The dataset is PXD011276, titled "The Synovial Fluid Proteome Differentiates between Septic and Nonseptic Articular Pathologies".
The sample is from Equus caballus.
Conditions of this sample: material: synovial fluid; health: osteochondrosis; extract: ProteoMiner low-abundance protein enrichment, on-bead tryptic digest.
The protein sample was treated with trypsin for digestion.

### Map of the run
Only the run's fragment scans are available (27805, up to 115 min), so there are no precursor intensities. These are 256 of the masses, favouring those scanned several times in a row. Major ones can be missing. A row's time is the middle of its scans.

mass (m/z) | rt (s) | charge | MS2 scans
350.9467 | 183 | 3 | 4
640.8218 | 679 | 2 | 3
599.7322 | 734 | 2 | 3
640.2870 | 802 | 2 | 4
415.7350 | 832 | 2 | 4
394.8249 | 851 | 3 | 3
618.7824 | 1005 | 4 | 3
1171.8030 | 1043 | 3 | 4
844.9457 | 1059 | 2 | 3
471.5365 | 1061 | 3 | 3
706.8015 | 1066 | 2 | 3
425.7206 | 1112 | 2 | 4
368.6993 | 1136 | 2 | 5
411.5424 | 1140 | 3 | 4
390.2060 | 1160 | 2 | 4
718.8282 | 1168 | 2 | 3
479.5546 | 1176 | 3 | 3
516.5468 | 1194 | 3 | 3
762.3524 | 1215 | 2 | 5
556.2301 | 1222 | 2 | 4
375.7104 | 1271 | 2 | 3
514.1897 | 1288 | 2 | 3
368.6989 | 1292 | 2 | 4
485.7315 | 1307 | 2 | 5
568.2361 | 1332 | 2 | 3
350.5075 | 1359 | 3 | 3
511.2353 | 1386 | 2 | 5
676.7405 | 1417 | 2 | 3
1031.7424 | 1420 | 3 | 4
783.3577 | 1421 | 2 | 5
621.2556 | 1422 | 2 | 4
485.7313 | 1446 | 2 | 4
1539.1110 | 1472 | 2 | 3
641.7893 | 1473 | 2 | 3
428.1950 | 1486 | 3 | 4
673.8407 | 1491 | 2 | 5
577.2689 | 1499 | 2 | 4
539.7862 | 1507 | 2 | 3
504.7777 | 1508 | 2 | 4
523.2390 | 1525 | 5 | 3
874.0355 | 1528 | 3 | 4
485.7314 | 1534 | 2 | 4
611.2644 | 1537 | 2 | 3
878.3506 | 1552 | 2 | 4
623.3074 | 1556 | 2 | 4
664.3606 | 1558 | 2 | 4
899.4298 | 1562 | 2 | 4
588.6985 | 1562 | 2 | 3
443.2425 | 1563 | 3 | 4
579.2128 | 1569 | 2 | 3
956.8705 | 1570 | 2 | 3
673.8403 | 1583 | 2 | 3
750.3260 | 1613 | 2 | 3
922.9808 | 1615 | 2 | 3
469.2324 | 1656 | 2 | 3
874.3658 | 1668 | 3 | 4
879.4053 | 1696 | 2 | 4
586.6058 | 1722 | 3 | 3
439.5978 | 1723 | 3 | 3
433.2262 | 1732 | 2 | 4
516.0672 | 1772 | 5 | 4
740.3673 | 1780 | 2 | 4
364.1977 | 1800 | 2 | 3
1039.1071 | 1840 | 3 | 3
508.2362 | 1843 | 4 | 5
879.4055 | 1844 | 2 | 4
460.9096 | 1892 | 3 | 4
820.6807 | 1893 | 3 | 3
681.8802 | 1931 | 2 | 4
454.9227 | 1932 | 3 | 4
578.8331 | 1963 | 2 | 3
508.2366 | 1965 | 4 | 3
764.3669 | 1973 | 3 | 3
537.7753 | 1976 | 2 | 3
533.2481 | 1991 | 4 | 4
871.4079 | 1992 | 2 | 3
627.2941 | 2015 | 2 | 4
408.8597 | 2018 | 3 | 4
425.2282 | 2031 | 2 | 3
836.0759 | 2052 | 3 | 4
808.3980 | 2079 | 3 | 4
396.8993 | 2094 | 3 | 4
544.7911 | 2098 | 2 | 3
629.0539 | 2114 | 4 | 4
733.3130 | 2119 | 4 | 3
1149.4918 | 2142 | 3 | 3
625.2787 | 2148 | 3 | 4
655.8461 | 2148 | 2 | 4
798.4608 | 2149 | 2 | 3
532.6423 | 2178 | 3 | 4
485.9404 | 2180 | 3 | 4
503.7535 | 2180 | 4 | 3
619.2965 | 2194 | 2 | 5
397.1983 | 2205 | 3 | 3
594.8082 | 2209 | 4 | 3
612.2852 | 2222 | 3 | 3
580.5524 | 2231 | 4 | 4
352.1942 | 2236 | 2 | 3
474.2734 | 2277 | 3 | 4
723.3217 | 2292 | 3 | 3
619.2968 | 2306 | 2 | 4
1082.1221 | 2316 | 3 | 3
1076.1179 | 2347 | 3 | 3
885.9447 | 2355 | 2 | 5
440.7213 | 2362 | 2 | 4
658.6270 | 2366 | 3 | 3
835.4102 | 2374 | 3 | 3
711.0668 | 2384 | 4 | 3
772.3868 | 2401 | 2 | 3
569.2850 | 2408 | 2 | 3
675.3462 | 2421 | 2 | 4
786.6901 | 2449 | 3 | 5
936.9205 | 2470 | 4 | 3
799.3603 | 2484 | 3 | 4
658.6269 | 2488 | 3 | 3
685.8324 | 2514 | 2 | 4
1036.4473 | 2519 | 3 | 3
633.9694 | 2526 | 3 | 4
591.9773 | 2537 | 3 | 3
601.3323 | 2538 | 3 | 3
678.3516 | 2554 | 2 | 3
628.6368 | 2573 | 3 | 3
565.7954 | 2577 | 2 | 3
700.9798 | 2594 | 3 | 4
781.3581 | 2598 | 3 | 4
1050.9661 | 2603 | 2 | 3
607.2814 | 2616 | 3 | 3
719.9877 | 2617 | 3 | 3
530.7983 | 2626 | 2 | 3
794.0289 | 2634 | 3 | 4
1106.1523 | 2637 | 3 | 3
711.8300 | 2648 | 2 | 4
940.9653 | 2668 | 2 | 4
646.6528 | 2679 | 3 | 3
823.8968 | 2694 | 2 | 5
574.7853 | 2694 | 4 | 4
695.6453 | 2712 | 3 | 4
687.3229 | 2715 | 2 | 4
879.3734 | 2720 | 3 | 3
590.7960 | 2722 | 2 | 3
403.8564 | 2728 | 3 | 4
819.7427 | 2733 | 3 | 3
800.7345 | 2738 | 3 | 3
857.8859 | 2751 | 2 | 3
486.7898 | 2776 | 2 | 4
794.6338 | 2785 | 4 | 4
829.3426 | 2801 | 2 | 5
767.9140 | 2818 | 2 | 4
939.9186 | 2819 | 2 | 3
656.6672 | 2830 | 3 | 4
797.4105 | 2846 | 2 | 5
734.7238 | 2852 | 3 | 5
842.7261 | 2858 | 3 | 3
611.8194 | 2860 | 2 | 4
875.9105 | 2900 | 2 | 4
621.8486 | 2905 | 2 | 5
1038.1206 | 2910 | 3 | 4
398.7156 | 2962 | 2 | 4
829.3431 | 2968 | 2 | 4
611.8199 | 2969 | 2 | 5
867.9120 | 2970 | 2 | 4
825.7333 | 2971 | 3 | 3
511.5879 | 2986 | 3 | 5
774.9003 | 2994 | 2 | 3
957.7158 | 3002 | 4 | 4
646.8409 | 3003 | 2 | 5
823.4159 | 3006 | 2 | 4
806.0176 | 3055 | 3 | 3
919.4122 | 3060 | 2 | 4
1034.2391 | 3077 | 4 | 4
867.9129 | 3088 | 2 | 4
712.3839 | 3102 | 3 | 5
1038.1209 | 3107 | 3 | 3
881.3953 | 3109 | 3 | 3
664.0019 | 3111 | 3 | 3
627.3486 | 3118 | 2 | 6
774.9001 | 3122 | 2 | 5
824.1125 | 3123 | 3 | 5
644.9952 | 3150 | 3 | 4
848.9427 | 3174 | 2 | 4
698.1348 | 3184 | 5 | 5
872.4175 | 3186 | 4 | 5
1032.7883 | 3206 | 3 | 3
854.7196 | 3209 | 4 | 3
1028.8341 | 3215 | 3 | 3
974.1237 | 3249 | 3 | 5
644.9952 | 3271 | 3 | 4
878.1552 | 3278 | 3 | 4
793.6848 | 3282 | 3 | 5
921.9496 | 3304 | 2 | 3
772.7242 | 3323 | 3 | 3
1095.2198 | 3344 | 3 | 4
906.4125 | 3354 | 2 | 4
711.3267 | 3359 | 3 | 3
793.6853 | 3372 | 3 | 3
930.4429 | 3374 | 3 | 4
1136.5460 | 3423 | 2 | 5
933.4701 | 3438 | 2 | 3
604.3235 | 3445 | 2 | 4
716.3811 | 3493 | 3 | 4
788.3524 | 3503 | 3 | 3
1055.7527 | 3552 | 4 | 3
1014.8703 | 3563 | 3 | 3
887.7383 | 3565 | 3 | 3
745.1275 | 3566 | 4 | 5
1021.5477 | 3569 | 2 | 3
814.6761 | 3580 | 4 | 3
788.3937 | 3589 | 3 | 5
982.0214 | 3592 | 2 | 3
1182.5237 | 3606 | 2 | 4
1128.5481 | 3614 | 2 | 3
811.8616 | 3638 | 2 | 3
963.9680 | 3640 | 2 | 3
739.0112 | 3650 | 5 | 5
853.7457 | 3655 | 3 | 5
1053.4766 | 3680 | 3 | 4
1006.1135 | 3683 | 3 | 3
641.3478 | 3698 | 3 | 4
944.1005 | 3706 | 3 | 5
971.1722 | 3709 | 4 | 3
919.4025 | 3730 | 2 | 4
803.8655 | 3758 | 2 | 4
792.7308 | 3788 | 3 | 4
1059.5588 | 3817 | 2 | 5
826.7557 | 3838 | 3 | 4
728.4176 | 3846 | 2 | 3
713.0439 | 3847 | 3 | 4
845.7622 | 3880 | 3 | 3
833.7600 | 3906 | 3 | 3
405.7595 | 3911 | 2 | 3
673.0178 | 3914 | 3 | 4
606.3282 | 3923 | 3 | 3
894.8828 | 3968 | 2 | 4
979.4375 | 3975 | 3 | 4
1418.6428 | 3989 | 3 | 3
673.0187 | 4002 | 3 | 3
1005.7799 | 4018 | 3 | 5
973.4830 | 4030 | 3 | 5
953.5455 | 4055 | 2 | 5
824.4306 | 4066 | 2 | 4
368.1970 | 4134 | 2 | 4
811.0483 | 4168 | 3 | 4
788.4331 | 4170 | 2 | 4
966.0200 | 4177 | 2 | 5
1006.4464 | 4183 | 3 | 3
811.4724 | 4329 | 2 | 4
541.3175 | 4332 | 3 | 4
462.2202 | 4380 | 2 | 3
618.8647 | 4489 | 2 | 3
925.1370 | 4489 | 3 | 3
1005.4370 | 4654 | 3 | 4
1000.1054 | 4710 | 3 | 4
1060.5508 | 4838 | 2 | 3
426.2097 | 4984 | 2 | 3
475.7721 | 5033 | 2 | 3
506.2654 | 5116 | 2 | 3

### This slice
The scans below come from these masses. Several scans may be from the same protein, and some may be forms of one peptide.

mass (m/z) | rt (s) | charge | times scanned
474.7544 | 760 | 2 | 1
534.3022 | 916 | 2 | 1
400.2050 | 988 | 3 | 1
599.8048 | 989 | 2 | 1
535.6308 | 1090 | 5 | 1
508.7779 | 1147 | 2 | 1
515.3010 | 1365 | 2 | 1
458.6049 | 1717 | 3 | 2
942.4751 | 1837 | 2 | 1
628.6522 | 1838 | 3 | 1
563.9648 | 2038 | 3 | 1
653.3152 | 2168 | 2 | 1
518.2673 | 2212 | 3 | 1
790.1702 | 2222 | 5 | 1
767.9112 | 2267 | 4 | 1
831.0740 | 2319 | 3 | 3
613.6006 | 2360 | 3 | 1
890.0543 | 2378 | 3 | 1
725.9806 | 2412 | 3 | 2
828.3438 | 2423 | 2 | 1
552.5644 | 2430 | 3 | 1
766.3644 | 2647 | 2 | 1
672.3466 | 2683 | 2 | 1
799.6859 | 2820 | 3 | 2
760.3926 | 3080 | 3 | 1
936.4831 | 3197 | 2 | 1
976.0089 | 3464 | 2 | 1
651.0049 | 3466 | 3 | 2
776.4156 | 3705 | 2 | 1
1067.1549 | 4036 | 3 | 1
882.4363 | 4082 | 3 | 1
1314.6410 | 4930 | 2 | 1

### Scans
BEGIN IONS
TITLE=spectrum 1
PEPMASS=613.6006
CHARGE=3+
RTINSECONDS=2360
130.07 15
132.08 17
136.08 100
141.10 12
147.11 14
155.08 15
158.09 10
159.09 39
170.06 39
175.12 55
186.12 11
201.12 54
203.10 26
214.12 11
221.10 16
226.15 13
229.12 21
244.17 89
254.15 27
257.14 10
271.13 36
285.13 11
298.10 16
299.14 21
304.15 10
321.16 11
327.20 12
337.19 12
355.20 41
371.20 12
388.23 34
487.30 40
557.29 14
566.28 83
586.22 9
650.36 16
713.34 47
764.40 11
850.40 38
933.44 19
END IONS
Annotated peaks: {"136.08": "imm(Y)", "158.09": "y1-NH3", "159.09": "imm(W)", "175.12": "y1", "371.20": "y3-NH3", "388.23": "y3", "487.30": "y4", "650.36": "y5", "764.40": "y6"}
Match: WFC[+57.0215]HVDDDNYVNVR (prob. 90%)

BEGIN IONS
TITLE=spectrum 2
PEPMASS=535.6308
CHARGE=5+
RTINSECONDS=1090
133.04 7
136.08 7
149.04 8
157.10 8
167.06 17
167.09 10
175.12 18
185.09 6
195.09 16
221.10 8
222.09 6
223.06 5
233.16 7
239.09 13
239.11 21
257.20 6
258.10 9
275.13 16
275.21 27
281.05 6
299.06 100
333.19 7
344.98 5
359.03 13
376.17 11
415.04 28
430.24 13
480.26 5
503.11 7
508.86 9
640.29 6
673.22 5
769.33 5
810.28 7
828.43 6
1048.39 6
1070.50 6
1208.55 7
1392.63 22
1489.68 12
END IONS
Annotated peaks: {"133.04": "imm(C(cam))", "175.12": "y1", "221.10": "b2-H2O", "239.11": "b2", "333.19": "y3", "376.17": "b3", "480.26": "y4", "640.29": "y5", "769.33": "y6", "1048.39": "b8", "1208.55": "y10", "1392.63": "y12", "1489.68": "y13"}
Match: THHHSC[+57.0215]C[+57.0215]QHPPSPARDEC[+57.0215]FASR (prob. 99%)

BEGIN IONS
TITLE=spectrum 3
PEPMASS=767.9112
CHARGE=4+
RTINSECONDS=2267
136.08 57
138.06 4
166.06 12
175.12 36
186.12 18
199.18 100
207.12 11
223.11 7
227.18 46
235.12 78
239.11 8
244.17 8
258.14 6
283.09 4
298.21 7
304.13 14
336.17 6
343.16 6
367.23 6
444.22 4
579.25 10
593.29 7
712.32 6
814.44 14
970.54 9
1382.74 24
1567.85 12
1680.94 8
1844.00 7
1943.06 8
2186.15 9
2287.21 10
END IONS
Annotated peaks: {"136.08": "imm(Y)", "175.12": "y1", "186.12": "int. GK", "199.18": "a2", "207.12": "int. PH-CO", "227.18": "b2", "235.12": "int. PH", "239.11": "int. HT", "298.21": "b3", "336.17": "int. PHT", "343.16": "int. QDV", "367.23": "b4-H2O", "579.25": "int. PHTQD", "814.44": "y7", "970.54": "y8", "1382.74": "y12", "1567.85": "y14", "1680.94": "y15", "1844.00": "y16", "1943.06": "y17", "2186.15": "y19", "2287.21": "y20"}
Match: LLASYPHTQDVYIGKPSLDRPIQATER (prob. 90%)

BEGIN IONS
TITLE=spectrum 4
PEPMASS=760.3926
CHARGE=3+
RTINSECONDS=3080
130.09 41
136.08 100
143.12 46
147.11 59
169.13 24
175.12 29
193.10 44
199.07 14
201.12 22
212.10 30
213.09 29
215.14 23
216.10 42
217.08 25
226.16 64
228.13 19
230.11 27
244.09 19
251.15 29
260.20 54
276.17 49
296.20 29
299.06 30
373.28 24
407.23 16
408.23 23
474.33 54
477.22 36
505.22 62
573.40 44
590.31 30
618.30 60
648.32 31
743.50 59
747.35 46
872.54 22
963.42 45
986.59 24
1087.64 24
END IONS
Annotated peaks: {"130.09": "y1-NH3", "136.08": "imm(Y)", "147.11": "y1", "193.10": "a2", "199.07": "int. TD-H2O", "201.12": "int. VT", "212.10": "int. TQ-H2O", "215.14": "int. TL", "216.10": "int. TN", "217.08": "int. TD", "230.11": "int. TQ", "244.09": "int. NE", "251.15": "int. HI", "260.20": "y2", "373.28": "y3", "474.33": "y4", "477.22": "a4", "505.22": "b4", "573.40": "y5", "590.31": "a5", "618.30": "b5", "743.50": "y7", "747.35": "b6", "872.54": "y8", "963.42": "b8", "986.59": "y9", "1087.64": "y10"}
Match: GYFHIETDTQTNEGIVTLIK (prob. 99%)

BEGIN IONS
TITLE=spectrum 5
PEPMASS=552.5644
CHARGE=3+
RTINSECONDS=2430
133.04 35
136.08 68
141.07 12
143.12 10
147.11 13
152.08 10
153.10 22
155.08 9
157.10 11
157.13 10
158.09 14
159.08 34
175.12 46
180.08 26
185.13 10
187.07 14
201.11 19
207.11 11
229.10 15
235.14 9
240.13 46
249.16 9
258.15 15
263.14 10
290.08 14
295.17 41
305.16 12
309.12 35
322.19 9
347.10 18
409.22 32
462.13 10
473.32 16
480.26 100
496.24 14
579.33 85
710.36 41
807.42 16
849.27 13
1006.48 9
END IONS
Annotated peaks: {"133.04": "imm(C(cam))", "155.08": "int. GP", "158.09": "y1-NH3", "159.08": "a2", "175.12": "y1", "187.07": "b2", "201.11": "int. PM-CO", "229.10": "int. PM", "240.13": "int. VAS-H2O", "258.15": "int. VAS", "290.08": "int. C[+57.0215]E", "305.16": "y2-NH3", "322.19": "y2", "347.10": "b3", "409.22": "y3", "462.13": "int. C[+57.0215]EGD", "480.26": "y4", "496.24": "y10-NH3^2+", "579.33": "y5", "710.36": "y6", "807.42": "y7", "849.27": "b9"}
Match: DAC[+57.0215]EGDSGGPMVASFR (prob. 99%)

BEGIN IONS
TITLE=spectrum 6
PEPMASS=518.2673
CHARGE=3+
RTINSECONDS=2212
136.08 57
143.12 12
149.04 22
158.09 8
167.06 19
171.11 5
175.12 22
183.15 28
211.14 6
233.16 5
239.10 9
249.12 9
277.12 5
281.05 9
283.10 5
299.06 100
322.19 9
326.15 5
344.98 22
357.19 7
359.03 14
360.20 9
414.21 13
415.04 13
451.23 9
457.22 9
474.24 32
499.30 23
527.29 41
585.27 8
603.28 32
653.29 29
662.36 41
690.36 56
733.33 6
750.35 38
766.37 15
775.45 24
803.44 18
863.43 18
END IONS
Annotated peaks: {"136.08": "imm(Y)", "143.12": "int. GL-CO", "158.09": "y1-NH3", "171.11": "int. GL", "175.12": "y1", "249.12": "int. FE-CO", "277.12": "int. FE", "357.19": "b3", "360.20": "y3", "414.21": "b4", "457.22": "y4-NH3", "474.24": "y4", "499.30": "a5", "527.29": "b5", "585.27": "y5-H2O", "603.28": "y5", "662.36": "a6", "690.36": "b6", "733.33": "y6-NH3", "750.35": "y6", "775.45": "a7", "803.44": "b7", "863.43": "y7"}
Match: RAEGLYLFENGQR (prob. 99%)

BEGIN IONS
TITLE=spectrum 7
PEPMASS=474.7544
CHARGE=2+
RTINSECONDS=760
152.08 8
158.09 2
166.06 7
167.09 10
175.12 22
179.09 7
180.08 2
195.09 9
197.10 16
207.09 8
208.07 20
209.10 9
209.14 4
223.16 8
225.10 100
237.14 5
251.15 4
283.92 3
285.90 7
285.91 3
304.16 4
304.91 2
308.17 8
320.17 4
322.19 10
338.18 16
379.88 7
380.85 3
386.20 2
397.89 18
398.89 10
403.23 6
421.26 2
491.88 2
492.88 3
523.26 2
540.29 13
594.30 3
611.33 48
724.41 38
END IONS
Annotated peaks: {"158.09": "y1-NH3", "175.12": "y1", "197.10": "a2", "207.09": "b2-H2O", "225.10": "b2", "320.17": "b3-H2O", "338.18": "b3", "594.30": "y5-NH3", "611.33": "y5", "724.41": "y6"}
Match: HSLTHTPR (prob. 70%); SHLTHTPR (prob. 5%)

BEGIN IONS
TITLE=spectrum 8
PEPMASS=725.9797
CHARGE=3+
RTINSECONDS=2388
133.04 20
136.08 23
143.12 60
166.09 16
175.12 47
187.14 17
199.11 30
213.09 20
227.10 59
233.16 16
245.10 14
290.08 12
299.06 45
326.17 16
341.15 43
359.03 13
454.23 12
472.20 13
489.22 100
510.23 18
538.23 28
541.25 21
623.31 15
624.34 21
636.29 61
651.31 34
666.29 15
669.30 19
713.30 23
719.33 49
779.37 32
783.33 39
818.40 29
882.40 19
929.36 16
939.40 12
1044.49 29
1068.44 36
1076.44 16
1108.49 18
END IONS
Annotated peaks: {"133.04": "imm(C(cam))", "143.12": "a2", "175.12": "y1", "199.11": "int. EP-CO", "227.10": "int. EP", "290.08": "int. C[+57.0215]E", "326.17": "int. PEV", "472.20": "y4-NH3", "489.22": "y4", "510.23": "a5", "538.23": "b5", "623.31": "a6", "636.29": "y5", "651.31": "b6", "719.33": "y6-CH4SO", "779.37": "b7", "783.33": "y6", "818.40": "y7-CH4SO", "882.40": "y7", "939.40": "b8", "1044.49": "y9-CH4SO", "1068.44": "b9", "1108.49": "y9"}
Match: LGDDHLQC[+57.0215]EPEVM[+15.9949]FPC[+57.0215]GR (prob. 99%)

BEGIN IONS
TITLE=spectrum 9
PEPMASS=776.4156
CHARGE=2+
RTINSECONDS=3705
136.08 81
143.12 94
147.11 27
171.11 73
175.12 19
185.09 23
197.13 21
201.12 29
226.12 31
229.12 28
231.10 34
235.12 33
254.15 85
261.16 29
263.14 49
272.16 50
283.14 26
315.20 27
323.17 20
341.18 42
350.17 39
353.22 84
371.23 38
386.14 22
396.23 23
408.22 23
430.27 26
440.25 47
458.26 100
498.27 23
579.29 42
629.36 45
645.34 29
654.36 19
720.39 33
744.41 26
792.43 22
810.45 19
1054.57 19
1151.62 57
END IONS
Annotated peaks: {"143.12": "a2", "147.11": "y1", "171.11": "b2", "254.15": "b3-H2O", "261.16": "y2", "272.16": "b3", "408.22": "y3", "498.27": "int. PPFGV", "645.34": "int. PPFGVF", "654.36": "y5", "810.45": "y7", "1054.57": "y9", "1151.62": "y10"}
Match: GITEPPFGVFVFNK (prob. 98%)

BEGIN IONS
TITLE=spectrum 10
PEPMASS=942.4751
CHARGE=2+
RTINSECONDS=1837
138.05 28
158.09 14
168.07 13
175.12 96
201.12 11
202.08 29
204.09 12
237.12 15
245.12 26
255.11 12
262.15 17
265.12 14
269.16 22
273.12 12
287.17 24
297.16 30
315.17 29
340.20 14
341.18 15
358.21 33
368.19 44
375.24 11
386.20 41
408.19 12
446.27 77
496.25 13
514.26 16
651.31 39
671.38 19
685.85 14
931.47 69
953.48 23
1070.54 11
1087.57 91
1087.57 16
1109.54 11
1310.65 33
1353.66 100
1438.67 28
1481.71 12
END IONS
Annotated peaks: {"158.09": "y1-NH3", "175.12": "y1", "201.12": "int. SL", "202.08": "b3", "245.12": "y2-NH3", "262.15": "y2", "287.17": "a4", "297.16": "b4-H2O", "315.17": "b4", "358.21": "y3-NH3", "368.19": "b5-H2O", "375.24": "y3", "386.20": "b5", "446.27": "y4", "496.25": "b6-H2O", "514.26": "b6", "685.85": "y12^2+", "931.47": "y8", "953.48": "b10", "1070.54": "y9-NH3", "1087.57": "y9", "1353.66": "y12-NH3", "1438.67": "b14", "1481.71": "y13-NH3"}
Match: GGSLAQPADRPQMEALSR (prob. 99%)

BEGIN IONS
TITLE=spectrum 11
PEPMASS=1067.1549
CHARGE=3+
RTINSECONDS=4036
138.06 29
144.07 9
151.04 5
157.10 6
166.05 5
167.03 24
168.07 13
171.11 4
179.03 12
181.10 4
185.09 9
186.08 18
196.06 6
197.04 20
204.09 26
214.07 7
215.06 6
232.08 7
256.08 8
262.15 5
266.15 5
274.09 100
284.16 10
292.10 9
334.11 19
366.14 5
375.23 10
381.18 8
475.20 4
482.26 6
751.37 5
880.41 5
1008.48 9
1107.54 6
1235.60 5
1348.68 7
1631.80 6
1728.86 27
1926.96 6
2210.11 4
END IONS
Annotated peaks: nothing assigned
Match: none found

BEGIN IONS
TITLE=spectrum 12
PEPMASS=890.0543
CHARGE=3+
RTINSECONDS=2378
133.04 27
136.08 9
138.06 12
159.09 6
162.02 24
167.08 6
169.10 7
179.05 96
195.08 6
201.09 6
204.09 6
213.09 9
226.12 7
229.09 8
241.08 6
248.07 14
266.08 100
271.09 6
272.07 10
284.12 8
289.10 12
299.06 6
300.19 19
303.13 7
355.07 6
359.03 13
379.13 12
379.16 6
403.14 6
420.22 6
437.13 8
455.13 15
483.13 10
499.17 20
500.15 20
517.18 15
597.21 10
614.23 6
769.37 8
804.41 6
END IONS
Annotated peaks: {"133.04": "imm(C(cam))", "159.09": "imm(W)", "169.10": "int. PA", "179.05": "y1", "201.09": "int. AE", "226.12": "int. PQ", "229.09": "int. NN", "248.07": "y2-H2O", "266.08": "y2", "271.09": "b2-H2O", "272.07": "b2-NH3", "289.10": "b2", "379.16": "y3", "403.14": "b3", "420.22": "int. PPPQ", "499.17": "b4-H2O", "500.15": "b4-NH3", "517.18": "b4", "597.21": "b5-NH3", "614.23": "b5"}
Match: QC[+57.0215]NNPPPQNGGRPC[+57.0215]WGPAAETLSC[+57.0215] (prob. 90%)

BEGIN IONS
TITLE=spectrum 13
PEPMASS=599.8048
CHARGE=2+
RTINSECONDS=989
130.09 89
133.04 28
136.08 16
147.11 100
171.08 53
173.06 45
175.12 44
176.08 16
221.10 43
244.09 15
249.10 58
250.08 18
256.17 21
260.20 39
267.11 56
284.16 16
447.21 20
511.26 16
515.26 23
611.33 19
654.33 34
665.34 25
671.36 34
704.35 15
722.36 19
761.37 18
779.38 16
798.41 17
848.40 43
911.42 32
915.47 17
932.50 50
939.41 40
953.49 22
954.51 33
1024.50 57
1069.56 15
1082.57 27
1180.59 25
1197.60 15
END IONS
Annotated peaks: {"130.09": "y1-NH3", "133.04": "imm(C(cam))", "147.11": "y1", "249.10": "b2-H2O", "260.20": "y2", "267.11": "b2", "704.35": "b6-H2O", "722.36": "b6", "761.37": "b7-H2O", "779.38": "b7", "911.42": "a8", "915.47": "y8-NH3", "932.50": "y8", "939.41": "b8", "1069.56": "y9"}
Match: EHGRLEGC[+57.0215]LK (prob. 99%)

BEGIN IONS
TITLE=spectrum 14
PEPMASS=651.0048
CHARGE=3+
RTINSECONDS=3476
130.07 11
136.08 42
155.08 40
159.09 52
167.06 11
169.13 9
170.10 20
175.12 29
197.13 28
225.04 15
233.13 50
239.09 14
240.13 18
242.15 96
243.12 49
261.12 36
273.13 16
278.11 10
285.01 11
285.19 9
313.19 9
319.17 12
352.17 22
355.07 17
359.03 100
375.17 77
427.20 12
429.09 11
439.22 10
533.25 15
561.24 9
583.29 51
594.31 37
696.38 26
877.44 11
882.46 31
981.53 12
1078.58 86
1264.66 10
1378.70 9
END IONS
Annotated peaks: {"136.08": "imm(Y)", "159.09": "imm(W)", "169.13": "int. PV-CO", "175.12": "y1", "197.13": "int. PV", "233.13": "int. PY-CO", "242.15": "b3", "261.12": "int. PY", "278.11": "int. YN", "285.19": "a4", "313.19": "b4", "375.17": "int. PYN", "427.20": "y3", "561.24": "int. PYNW", "583.29": "y5", "696.38": "y6", "882.46": "y7", "981.53": "y8", "1078.58": "y9", "1264.66": "y10", "1378.70": "y11"}
Match: GALAPYNWPVWLGVHDR (prob. 99%)

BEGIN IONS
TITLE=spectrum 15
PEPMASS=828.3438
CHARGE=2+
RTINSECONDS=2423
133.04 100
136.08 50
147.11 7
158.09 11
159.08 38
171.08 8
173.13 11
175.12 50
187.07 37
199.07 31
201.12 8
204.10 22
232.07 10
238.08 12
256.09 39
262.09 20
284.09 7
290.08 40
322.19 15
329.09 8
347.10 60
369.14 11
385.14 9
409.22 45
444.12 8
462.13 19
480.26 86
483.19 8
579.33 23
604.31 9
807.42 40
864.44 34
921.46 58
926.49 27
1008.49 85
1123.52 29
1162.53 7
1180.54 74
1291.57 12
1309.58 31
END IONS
Same neutral mass as scan 5, in a different charge state and at about the same time. Shared peaks include scan 5's b2, b3, y1, y2, y3, y4, y5 and y7.
Annotated peaks: {"133.04": "imm(C(cam))", "158.09": "y1-NH3", "159.08": "a2", "175.12": "y1", "187.07": "b2", "232.07": "int. AC[+57.0215]", "262.09": "int. C[+57.0215]E-CO", "290.08": "int. C[+57.0215]E", "322.19": "y2", "329.09": "b3-H2O", "347.10": "b3", "409.22": "y3", "462.13": "int. C[+57.0215]EGD", "480.26": "y4", "579.33": "y5", "807.42": "y7", "864.44": "y8", "921.46": "y9", "1008.49": "y10", "1123.52": "y11", "1162.53": "y12-H2O", "1180.54": "y12", "1291.57": "y13-H2O", "1309.58": "y13"}
Match: DAC[+57.0215]EGDSGGPMVASFR (prob. 99%)

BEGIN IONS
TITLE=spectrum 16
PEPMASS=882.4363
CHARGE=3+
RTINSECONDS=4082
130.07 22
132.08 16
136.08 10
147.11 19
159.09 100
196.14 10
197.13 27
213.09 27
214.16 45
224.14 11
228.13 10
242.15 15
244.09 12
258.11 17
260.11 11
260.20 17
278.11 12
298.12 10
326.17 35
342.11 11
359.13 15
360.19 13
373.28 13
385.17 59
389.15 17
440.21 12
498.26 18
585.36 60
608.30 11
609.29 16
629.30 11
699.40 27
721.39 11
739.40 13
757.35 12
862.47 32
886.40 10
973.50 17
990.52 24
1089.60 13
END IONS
Annotated peaks: {"136.08": "imm(Y)", "147.11": "y1", "159.09": "imm(W)", "213.09": "int. PD", "214.16": "a2", "224.14": "b2-H2O", "228.13": "int. VQ", "242.15": "b2", "244.09": "int. GDA", "258.11": "int. QE", "260.11": "int. MQ", "260.20": "y2", "278.11": "int. YN", "326.17": "int. PDI", "359.13": "int. WGD", "373.28": "y3", "385.17": "int. PTAD", "440.21": "int. NPDI", "498.26": "int. PTADL", "585.36": "y5", "608.30": "b6-H2O", "609.29": "b6-NH3", "629.30": "int. PTADLM", "699.40": "y6", "721.39": "b7-H2O", "739.40": "b7", "862.47": "y7", "973.50": "y8-NH3", "990.52": "y8", "1089.60": "y9"}
Match: QLPTADLMQEWGDAVQYNPDIIK (prob. 90%)

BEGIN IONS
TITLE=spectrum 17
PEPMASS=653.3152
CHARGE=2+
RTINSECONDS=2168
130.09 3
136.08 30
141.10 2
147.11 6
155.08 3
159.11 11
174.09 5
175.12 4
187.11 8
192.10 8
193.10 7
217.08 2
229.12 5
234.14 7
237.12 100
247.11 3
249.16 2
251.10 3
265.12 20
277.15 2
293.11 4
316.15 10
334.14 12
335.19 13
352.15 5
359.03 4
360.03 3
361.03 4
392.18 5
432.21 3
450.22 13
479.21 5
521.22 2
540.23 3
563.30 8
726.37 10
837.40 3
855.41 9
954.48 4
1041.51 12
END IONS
Annotated peaks: {"130.09": "y1-NH3", "136.08": "imm(Y)", "147.11": "y1", "159.11": "int. SV-CO", "187.11": "int. SV", "217.08": "int. DT", "229.12": "int. VE", "234.14": "y2", "237.12": "a2", "247.11": "b2-H2O", "249.16": "int. YL-CO", "251.10": "int. YS", "265.12": "b2", "277.15": "int. YL", "293.11": "int. EY", "316.15": "int. SVE", "334.14": "b3-H2O", "335.19": "y3", "352.15": "b3", "392.18": "int. VEY", "432.21": "y4-H2O", "450.22": "y4", "479.21": "int. YSVE", "521.22": "int. EYLD", "563.30": "y5", "726.37": "y6", "837.40": "y7-H2O", "855.41": "y7", "954.48": "y8", "1041.51": "y9"}
Match: TYSVEYLDTSK (prob. 99%)

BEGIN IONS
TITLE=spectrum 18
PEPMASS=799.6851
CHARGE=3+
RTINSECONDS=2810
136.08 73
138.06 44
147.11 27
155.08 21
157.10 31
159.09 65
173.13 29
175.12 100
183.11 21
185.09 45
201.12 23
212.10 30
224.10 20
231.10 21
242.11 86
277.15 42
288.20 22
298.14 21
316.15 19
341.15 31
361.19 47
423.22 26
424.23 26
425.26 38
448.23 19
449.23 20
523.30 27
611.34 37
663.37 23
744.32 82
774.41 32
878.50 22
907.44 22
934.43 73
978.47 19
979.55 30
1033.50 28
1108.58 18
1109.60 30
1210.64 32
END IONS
Annotated peaks: {"136.08": "imm(Y)", "155.08": "int. PG", "157.10": "a2", "159.09": "imm(W)", "175.12": "y1", "185.09": "b2", "212.10": "int. PN", "224.10": "b3-H2O", "242.11": "b3", "288.20": "y2", "341.15": "int. PNE", "425.26": "y3", "611.34": "y4", "774.41": "y5", "934.43": "y6", "1033.50": "y7"}
Match: SPGFPNEYDDNQVC[+57.0215]YWHIR (prob. 99%)

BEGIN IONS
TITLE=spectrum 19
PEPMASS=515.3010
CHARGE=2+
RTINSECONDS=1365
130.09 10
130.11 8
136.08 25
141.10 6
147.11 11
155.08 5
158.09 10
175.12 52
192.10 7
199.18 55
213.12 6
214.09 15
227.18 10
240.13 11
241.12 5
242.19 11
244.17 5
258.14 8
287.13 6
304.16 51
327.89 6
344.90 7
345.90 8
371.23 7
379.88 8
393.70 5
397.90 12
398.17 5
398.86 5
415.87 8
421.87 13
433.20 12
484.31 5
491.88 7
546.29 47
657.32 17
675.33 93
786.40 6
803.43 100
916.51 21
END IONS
Annotated peaks: {"158.09": "y1-NH3", "175.12": "y1", "199.18": "a2", "227.18": "b2", "240.13": "int. KE-H2O", "242.19": "int. LK", "258.14": "int. KE", "287.13": "y2-NH3", "304.16": "y2", "371.23": "int. LKE", "393.70": "y6-NH3^2+", "433.20": "y3", "484.31": "b4", "546.29": "y4", "657.32": "y5-H2O", "675.33": "y5", "786.40": "y6-NH3", "803.43": "y6", "916.51": "y7"}
Match: ILKEIEER (prob. 99%)

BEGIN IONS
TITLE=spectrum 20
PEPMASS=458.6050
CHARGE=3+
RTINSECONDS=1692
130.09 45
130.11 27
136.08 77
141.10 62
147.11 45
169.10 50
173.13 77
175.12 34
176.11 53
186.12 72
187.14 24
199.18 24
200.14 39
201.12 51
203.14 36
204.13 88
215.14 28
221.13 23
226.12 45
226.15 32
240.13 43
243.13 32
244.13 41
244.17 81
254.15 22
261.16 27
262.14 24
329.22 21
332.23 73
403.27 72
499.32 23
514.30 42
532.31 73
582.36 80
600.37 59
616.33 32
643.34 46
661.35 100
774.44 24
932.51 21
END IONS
Annotated peaks: {"130.09": "y1-NH3", "147.11": "y1", "173.13": "a2", "201.12": "b2", "244.17": "a3", "254.15": "b3-H2O", "329.22": "int. LKS", "514.30": "y4-H2O", "532.31": "y4", "582.36": "b6-H2O", "600.37": "b6", "643.34": "y5-H2O", "661.35": "y5", "774.44": "y6"}
Match: ISALKSIEQKEK (prob. 35%); ISALKSEIQKEK (prob. 30%)

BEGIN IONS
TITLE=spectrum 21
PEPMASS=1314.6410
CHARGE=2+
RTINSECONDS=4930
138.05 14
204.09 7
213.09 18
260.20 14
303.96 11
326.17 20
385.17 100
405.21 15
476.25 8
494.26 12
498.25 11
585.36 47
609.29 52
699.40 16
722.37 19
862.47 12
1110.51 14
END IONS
Against scan 16, this peptide measures about 17.02 Da lighter. The peaks in common include that scan's y2, y5, y6 and y7. Shifted by that mass: scan 16's b7 to 722.37.
Annotated peaks: {"213.09": "int. PD", "260.20": "y2", "326.17": "int. PDI", "385.17": "int. PTAD", "405.21": "b4-H2O", "476.25": "b5-H2O", "494.26": "b5", "498.25": "int. PTADL", "585.36": "y5", "609.29": "b6", "699.40": "y6", "722.37": "b7", "862.47": "y7", "1110.51": "b10"}
Match: [-17.0265]-QLPTADLMQEWGDAVQYNPDIIK (prob. 90%)

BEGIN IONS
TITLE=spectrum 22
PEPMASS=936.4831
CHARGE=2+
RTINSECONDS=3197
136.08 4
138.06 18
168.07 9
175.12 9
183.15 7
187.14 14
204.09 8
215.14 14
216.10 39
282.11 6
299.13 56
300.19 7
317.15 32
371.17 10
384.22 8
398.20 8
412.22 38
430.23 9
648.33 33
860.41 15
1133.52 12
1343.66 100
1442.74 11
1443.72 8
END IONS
Annotated peaks: {"175.12": "y1", "187.14": "int. TI-CO", "215.14": "int. TI", "216.10": "b2", "299.13": "b3-H2O", "317.15": "b3", "371.17": "int. PIC[+57.0215]", "412.22": "b4-H2O", "430.23": "b4", "648.33": "y6", "860.41": "y8", "1133.52": "y10", "1343.66": "y12", "1442.74": "y13"}
Match: SQTIVPIC[+57.0215]LPDSGLSER (prob. 99%)

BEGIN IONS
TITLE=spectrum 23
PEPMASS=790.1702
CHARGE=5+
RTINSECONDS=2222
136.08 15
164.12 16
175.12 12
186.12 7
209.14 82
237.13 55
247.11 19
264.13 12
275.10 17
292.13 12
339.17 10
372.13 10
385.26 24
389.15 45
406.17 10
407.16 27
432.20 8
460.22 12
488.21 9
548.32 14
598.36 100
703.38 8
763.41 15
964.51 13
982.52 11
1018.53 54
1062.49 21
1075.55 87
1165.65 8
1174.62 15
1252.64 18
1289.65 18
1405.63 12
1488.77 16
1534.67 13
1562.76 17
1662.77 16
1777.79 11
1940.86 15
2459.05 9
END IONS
Annotated peaks: {"136.08": "imm(Y)", "175.12": "y1", "209.14": "a2", "237.13": "b2", "372.13": "int. PC[+57.0215]N", "432.20": "y3", "460.22": "int. PSQF", "1062.49": "y8", "1165.65": "b10", "1405.63": "y11", "1488.77": "b13", "1534.67": "y12", "1662.77": "y13", "1777.79": "y14", "1940.86": "y15", "2459.05": "y19"}
Match: HVSLLRPSQFHGEPC[+57.0215]NFYDKEVEDC[+57.0215]VTNRPC[+57.0215]R (prob. 90%)

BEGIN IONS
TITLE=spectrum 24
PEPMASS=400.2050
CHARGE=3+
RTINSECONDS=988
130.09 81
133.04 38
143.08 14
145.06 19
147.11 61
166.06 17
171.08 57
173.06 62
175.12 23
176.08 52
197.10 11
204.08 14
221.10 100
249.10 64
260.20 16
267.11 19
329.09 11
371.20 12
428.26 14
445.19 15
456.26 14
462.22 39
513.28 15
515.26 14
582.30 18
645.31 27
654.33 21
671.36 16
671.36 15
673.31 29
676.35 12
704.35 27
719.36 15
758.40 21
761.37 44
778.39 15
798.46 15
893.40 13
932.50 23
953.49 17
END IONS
Same neutral mass as scan 13, in a different charge state and at about the same time. Recurring here: that scan's b2, y1, y2 and y8.
Annotated peaks: {"130.09": "y1-NH3", "133.04": "imm(C(cam))", "147.11": "y1", "249.10": "b2-H2O", "260.20": "y2", "267.11": "b2", "456.26": "int. GRLE", "462.22": "b4-H2O", "704.35": "b6-H2O", "761.37": "b7-H2O", "932.50": "y8"}
Match: EHGRLEGC[+57.0215]LK (prob. 90%)

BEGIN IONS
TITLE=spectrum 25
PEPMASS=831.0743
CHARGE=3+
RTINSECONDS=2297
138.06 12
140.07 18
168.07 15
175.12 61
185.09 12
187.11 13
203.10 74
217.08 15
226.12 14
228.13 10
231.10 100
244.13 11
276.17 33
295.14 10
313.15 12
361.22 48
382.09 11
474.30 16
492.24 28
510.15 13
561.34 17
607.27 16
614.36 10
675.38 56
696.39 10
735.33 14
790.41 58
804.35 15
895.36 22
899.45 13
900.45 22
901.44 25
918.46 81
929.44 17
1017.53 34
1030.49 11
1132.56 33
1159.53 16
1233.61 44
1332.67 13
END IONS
Annotated peaks: nothing assigned
Match: no peptide assigned
Part of the spectrum fits: TEIDKPSQMQVTDVQDNSISVR [z=3] - y1 175.12, b2 231.10, y3 361.22, y4 474.30, y5 561.34, y6 675.38, y7 790.41, b8 899.45, y8 918.46, y9 1017.53, b9 1030.49, y10 1132.56, y11 1233.61, y12 1332.67

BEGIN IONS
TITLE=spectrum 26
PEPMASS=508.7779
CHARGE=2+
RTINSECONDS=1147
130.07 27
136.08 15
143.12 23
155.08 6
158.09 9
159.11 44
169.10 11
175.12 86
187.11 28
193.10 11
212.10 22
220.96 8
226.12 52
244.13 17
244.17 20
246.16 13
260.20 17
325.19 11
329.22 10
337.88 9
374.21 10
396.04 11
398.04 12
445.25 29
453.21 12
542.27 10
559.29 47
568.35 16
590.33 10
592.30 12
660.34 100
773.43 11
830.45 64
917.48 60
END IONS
Annotated peaks: {"158.09": "y1-NH3", "159.11": "a2", "169.10": "b2-H2O", "175.12": "y1", "187.11": "b2", "226.12": "b3-H2O", "244.13": "b3", "246.16": "y2", "374.21": "y3", "445.25": "y4", "542.27": "y5-NH3", "559.29": "y5", "660.34": "y6", "773.43": "y7", "830.45": "y8", "917.48": "y9"}
Match: VSGLTNAQAR (prob. 99%)

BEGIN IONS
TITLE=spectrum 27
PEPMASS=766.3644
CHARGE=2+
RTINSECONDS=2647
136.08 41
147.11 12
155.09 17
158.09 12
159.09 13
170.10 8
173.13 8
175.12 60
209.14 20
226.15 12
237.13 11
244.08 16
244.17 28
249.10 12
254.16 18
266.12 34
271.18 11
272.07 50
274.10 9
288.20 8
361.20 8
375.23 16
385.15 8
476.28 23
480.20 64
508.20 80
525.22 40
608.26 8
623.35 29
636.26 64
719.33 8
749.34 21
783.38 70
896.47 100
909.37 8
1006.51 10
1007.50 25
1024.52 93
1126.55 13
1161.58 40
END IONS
Annotated peaks: {"158.09": "y1-NH3", "175.12": "y1", "209.14": "int. VH-CO", "237.13": "int. VH", "244.08": "a2", "266.12": "int. HQ", "271.18": "y2-NH3", "272.07": "b2", "288.20": "y2", "375.23": "y3", "476.28": "y4", "480.20": "a4", "508.20": "b4", "525.22": "int. C[+57.0215]VHQ", "608.26": "a5", "623.35": "y5", "636.26": "b5", "749.34": "b6", "783.38": "y6", "896.47": "y7", "909.37": "b7", "1006.51": "y8-H2O", "1007.50": "y8-NH3", "1024.52": "y8", "1161.58": "y9"}
Match: [-17.0265]-QC[+57.0215]VHQLC[+57.0215]FTSLR (prob. 99%)

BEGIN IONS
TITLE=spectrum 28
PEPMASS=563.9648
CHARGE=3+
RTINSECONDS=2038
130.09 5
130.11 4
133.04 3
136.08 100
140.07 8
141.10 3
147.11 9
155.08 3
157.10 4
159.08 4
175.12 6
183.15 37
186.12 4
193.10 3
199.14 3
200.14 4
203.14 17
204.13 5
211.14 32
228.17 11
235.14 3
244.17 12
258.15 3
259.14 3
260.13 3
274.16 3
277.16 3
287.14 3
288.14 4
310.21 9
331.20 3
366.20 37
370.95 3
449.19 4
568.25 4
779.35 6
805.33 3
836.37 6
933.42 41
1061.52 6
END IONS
Annotated peaks: {"130.09": "y1-NH3", "133.04": "imm(C(cam))", "136.08": "imm(Y)", "147.11": "y1", "155.08": "int. PG", "157.10": "b2", "183.15": "int. PI-CO", "186.12": "y2-H2O", "204.13": "y2", "211.14": "int. PI", "228.17": "int. VK", "310.21": "int. PIV", "568.25": "y5", "779.35": "y7", "836.37": "y8", "933.42": "y9", "1061.52": "y10"}
Match: VGYPIVKPGPNC[+57.0215]GFGK (prob. 99%)

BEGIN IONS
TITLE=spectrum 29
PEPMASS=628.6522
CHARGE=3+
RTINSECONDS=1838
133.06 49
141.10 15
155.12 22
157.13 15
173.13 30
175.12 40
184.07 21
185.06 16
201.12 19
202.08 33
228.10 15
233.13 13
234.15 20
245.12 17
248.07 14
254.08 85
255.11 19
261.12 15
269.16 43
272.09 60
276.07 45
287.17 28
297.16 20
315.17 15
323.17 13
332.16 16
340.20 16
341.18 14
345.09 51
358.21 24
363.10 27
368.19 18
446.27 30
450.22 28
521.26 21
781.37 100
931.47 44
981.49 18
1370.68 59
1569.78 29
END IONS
Same neutral mass as scan 10, in a different charge state and at about the same time. Shared peaks include scan 10's b3, b4, y1, y4 and y8.
Annotated peaks: {"175.12": "y1", "184.07": "b3-H2O", "202.08": "b3", "245.12": "y2-NH3", "287.17": "a4", "297.16": "b4-H2O", "315.17": "b4", "358.21": "y3-NH3", "368.19": "b5-H2O", "446.27": "y4", "931.47": "y8", "1370.68": "y12", "1569.78": "y14"}
Match: GGSLAQPADRPQMEALSR (prob. 90%)
Further peaks fit a co-eluting peptide: DC[+57.0215]SLPYASESK [z=2] - y2 234.15, b2 276.07, b3 363.10, y4 450.22, y5 521.26, y7 781.37, y9 981.49

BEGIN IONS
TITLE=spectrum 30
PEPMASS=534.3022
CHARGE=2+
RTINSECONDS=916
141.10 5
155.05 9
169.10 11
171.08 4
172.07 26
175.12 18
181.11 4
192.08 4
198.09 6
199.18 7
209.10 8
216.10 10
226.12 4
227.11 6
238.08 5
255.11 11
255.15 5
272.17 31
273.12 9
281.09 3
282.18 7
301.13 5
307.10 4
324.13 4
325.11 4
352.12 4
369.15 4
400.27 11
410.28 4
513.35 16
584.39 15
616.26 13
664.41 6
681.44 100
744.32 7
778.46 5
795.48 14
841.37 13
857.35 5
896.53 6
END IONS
Annotated peaks: {"155.05": "b2-NH3", "172.07": "b2", "198.09": "int. NT-H2O", "216.10": "int. NT", "255.11": "b3-H2O", "273.12": "b3", "369.15": "b4-H2O", "664.41": "y6-NH3", "681.44": "y6", "778.46": "y7-NH3", "795.48": "y7", "896.53": "y8"}
Match: GNTNIKGHVK (prob. 65%)

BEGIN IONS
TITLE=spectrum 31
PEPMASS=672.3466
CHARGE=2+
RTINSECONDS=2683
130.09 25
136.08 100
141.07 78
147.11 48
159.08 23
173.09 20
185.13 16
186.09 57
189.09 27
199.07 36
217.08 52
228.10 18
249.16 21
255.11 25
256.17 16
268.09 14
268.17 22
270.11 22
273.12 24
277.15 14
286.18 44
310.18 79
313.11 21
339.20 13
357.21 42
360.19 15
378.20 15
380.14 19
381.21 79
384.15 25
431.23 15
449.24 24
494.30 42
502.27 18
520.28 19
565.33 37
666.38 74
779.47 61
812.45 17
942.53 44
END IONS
Annotated peaks: {"130.09": "y1-NH3", "136.08": "imm(Y)", "141.07": "int. AS-H2O", "147.11": "y1", "159.08": "int. AS", "173.09": "int. TA", "185.13": "int. AL", "186.09": "b3", "189.09": "int. SE-CO", "199.07": "int. SE-H2O", "217.08": "int. SE", "249.16": "int. YI-CO", "255.11": "b4-H2O", "256.17": "int. ALA", "268.17": "int. ITA-H2O", "273.12": "b4", "277.15": "int. YI", "286.18": "int. ITA", "310.18": "y2", "357.21": "int. TALA", "360.19": "int. YIT-H2O", "378.20": "int. YIT", "380.14": "int. SEY", "381.21": "y3", "384.15": "b5-H2O", "449.24": "int. YITA", "494.30": "y4", "565.33": "y5", "666.38": "y6", "779.47": "y7", "942.53": "y8"}
Match: GGASEYITALAYK (prob. 99%)

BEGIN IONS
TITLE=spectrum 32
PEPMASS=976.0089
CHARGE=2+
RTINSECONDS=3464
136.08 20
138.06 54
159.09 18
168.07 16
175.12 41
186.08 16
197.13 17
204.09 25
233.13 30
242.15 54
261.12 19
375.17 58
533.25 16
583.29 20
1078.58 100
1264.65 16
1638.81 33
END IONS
The same neutral mass as scan 14, at another charge and at about the same time. The peaks in common include that scan's b3, y1, y5, y9 and y10.
Annotated peaks: {"136.08": "imm(Y)", "159.09": "imm(W)", "175.12": "y1", "197.13": "int. PV", "233.13": "int. PY-CO", "242.15": "b3", "261.12": "int. PY", "375.17": "int. PYN", "583.29": "y5", "1078.58": "y9", "1264.65": "y10", "1638.81": "y13"}
Match: GALAPYNWPVWLGVHDR (prob. 90%)

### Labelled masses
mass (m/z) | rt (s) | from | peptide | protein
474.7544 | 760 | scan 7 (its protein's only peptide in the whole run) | HSLTHTPR (uncertain) | OSR2, if the peptide is right (rests on one peptide)
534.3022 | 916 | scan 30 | GNTNIKGHVK (uncertain) | Coagulation factor V (F7DZ01), if the peptide is right
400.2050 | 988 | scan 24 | EHGRLEGC[+57.0215]LK | CLEC11A
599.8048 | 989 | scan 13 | EHGRLEGC[+57.0215]LK | CLEC11A
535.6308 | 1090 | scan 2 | THHHSC[+57.0215]C[+57.0215]QHPPSPARDEC[+57.0215]FASR | ECM1
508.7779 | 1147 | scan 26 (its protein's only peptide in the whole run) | VSGLTNAQAR | Jacalin-type lectin domain-containing protein (A0A3Q2I8J7) (rests on one peptide)
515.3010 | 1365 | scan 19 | ILKEIEER | C8B
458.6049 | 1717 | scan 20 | ISALKSIEQKEK (only a guess) | -
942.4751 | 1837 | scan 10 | GGSLAQPADRPQMEALSR | CLEC11A
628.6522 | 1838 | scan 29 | GGSLAQPADRPQMEALSR | CLEC11A
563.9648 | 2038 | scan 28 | VGYPIVKPGPNC[+57.0215]GFGK | TSG-6
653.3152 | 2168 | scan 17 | TYSVEYLDTSK | LCAT
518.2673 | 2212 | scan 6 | RAEGLYLFENGQR | CLEC11A
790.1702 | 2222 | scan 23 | HVSLLRPSQFHGEPC[+57.0215]NFYDKEVEDC[+57.0215]VTNRPC[+57.0215]R | C8B
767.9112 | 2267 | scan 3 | LLASYPHTQDVYIGKPSLDRPIQATER | LFNG
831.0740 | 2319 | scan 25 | no label | -
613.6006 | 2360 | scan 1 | WFC[+57.0215]HVDDDNYVNVR | LFNG
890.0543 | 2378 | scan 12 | QC[+57.0215]NNPPPQNGGRPC[+57.0215]WGPAAETLSC[+57.0215] | C8B
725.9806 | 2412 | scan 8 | LGDDHLQC[+57.0215]EPEVM[+15.9949]FPC[+57.0215]GR | PROC
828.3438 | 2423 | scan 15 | DAC[+57.0215]EGDSGGPMVASFR | PROC
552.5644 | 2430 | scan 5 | DAC[+57.0215]EGDSGGPMVASFR | PROC
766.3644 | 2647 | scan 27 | [-17.0265]-QC[+57.0215]VHQLC[+57.0215]FTSLR | MFAP5
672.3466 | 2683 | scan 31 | GGASEYITALAYK | C8B
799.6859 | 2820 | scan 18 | SPGFPNEYDDNQVC[+57.0215]YWHIR | TSG-6
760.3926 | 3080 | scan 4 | GYFHIETDTQTNEGIVTLIK | DSG2
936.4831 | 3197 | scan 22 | SQTIVPIC[+57.0215]LPDSGLSER | PROC
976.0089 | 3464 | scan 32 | GALAPYNWPVWLGVHDR | CLEC11A
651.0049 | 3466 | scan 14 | GALAPYNWPVWLGVHDR | CLEC11A
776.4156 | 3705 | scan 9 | GITEPPFGVFVFNK | DSG2
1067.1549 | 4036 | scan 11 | no label | -
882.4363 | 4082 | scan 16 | QLPTADLMQEWGDAVQYNPDIIK | C8B
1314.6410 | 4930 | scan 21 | [-17.0265]-QLPTADLMQEWGDAVQYNPDIIK | C8B

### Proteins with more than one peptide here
- Scans 1 and 3: 2 peptides of O-fucosylpeptide 3-beta-N-acetylglucosaminyltransferase (LFNG, A0A3Q2LTJ8). These scans cover residues 194-207 and 212-238 of its 543 residues.
- Scans 4 and 9: 2 peptides of Desmoglein 2 (DSG2, A0A3Q2ICB7). These scans cover residues 156-169 and 382-401 of its 1172 residues.
- Scans 5, 8, 15 and 22: 3 peptides of Vitamin K-dependent protein C (PROC, A0A3Q2HDL4). These scans cover residues 190-207, 333-349 and 413-428 of its 478 residues.
- Scans 6, 10, 13, 14, 24, 29 and 32: 4 peptides of C-type lectin domain family 11 member A (CLEC11A, A0A9L0TE40). These scans cover residues 202-211, 240-257 and 261-290 of its 355 residues.
- Scans 12, 16, 19, 21, 23 and 31: 5 peptides of Complement component C8 beta chain (C8B, A0A3Q2LBD1). These scans cover residues 86-117, 406-413, 429-464 and 567-590 of its 590 residues.
- Scans 18 and 28: 2 peptides of Tumor necrosis factor-inducible gene 6 protein (TSG-6, Q29XY3). These scans cover residues 92-107 and 148-166 of its 277 residues.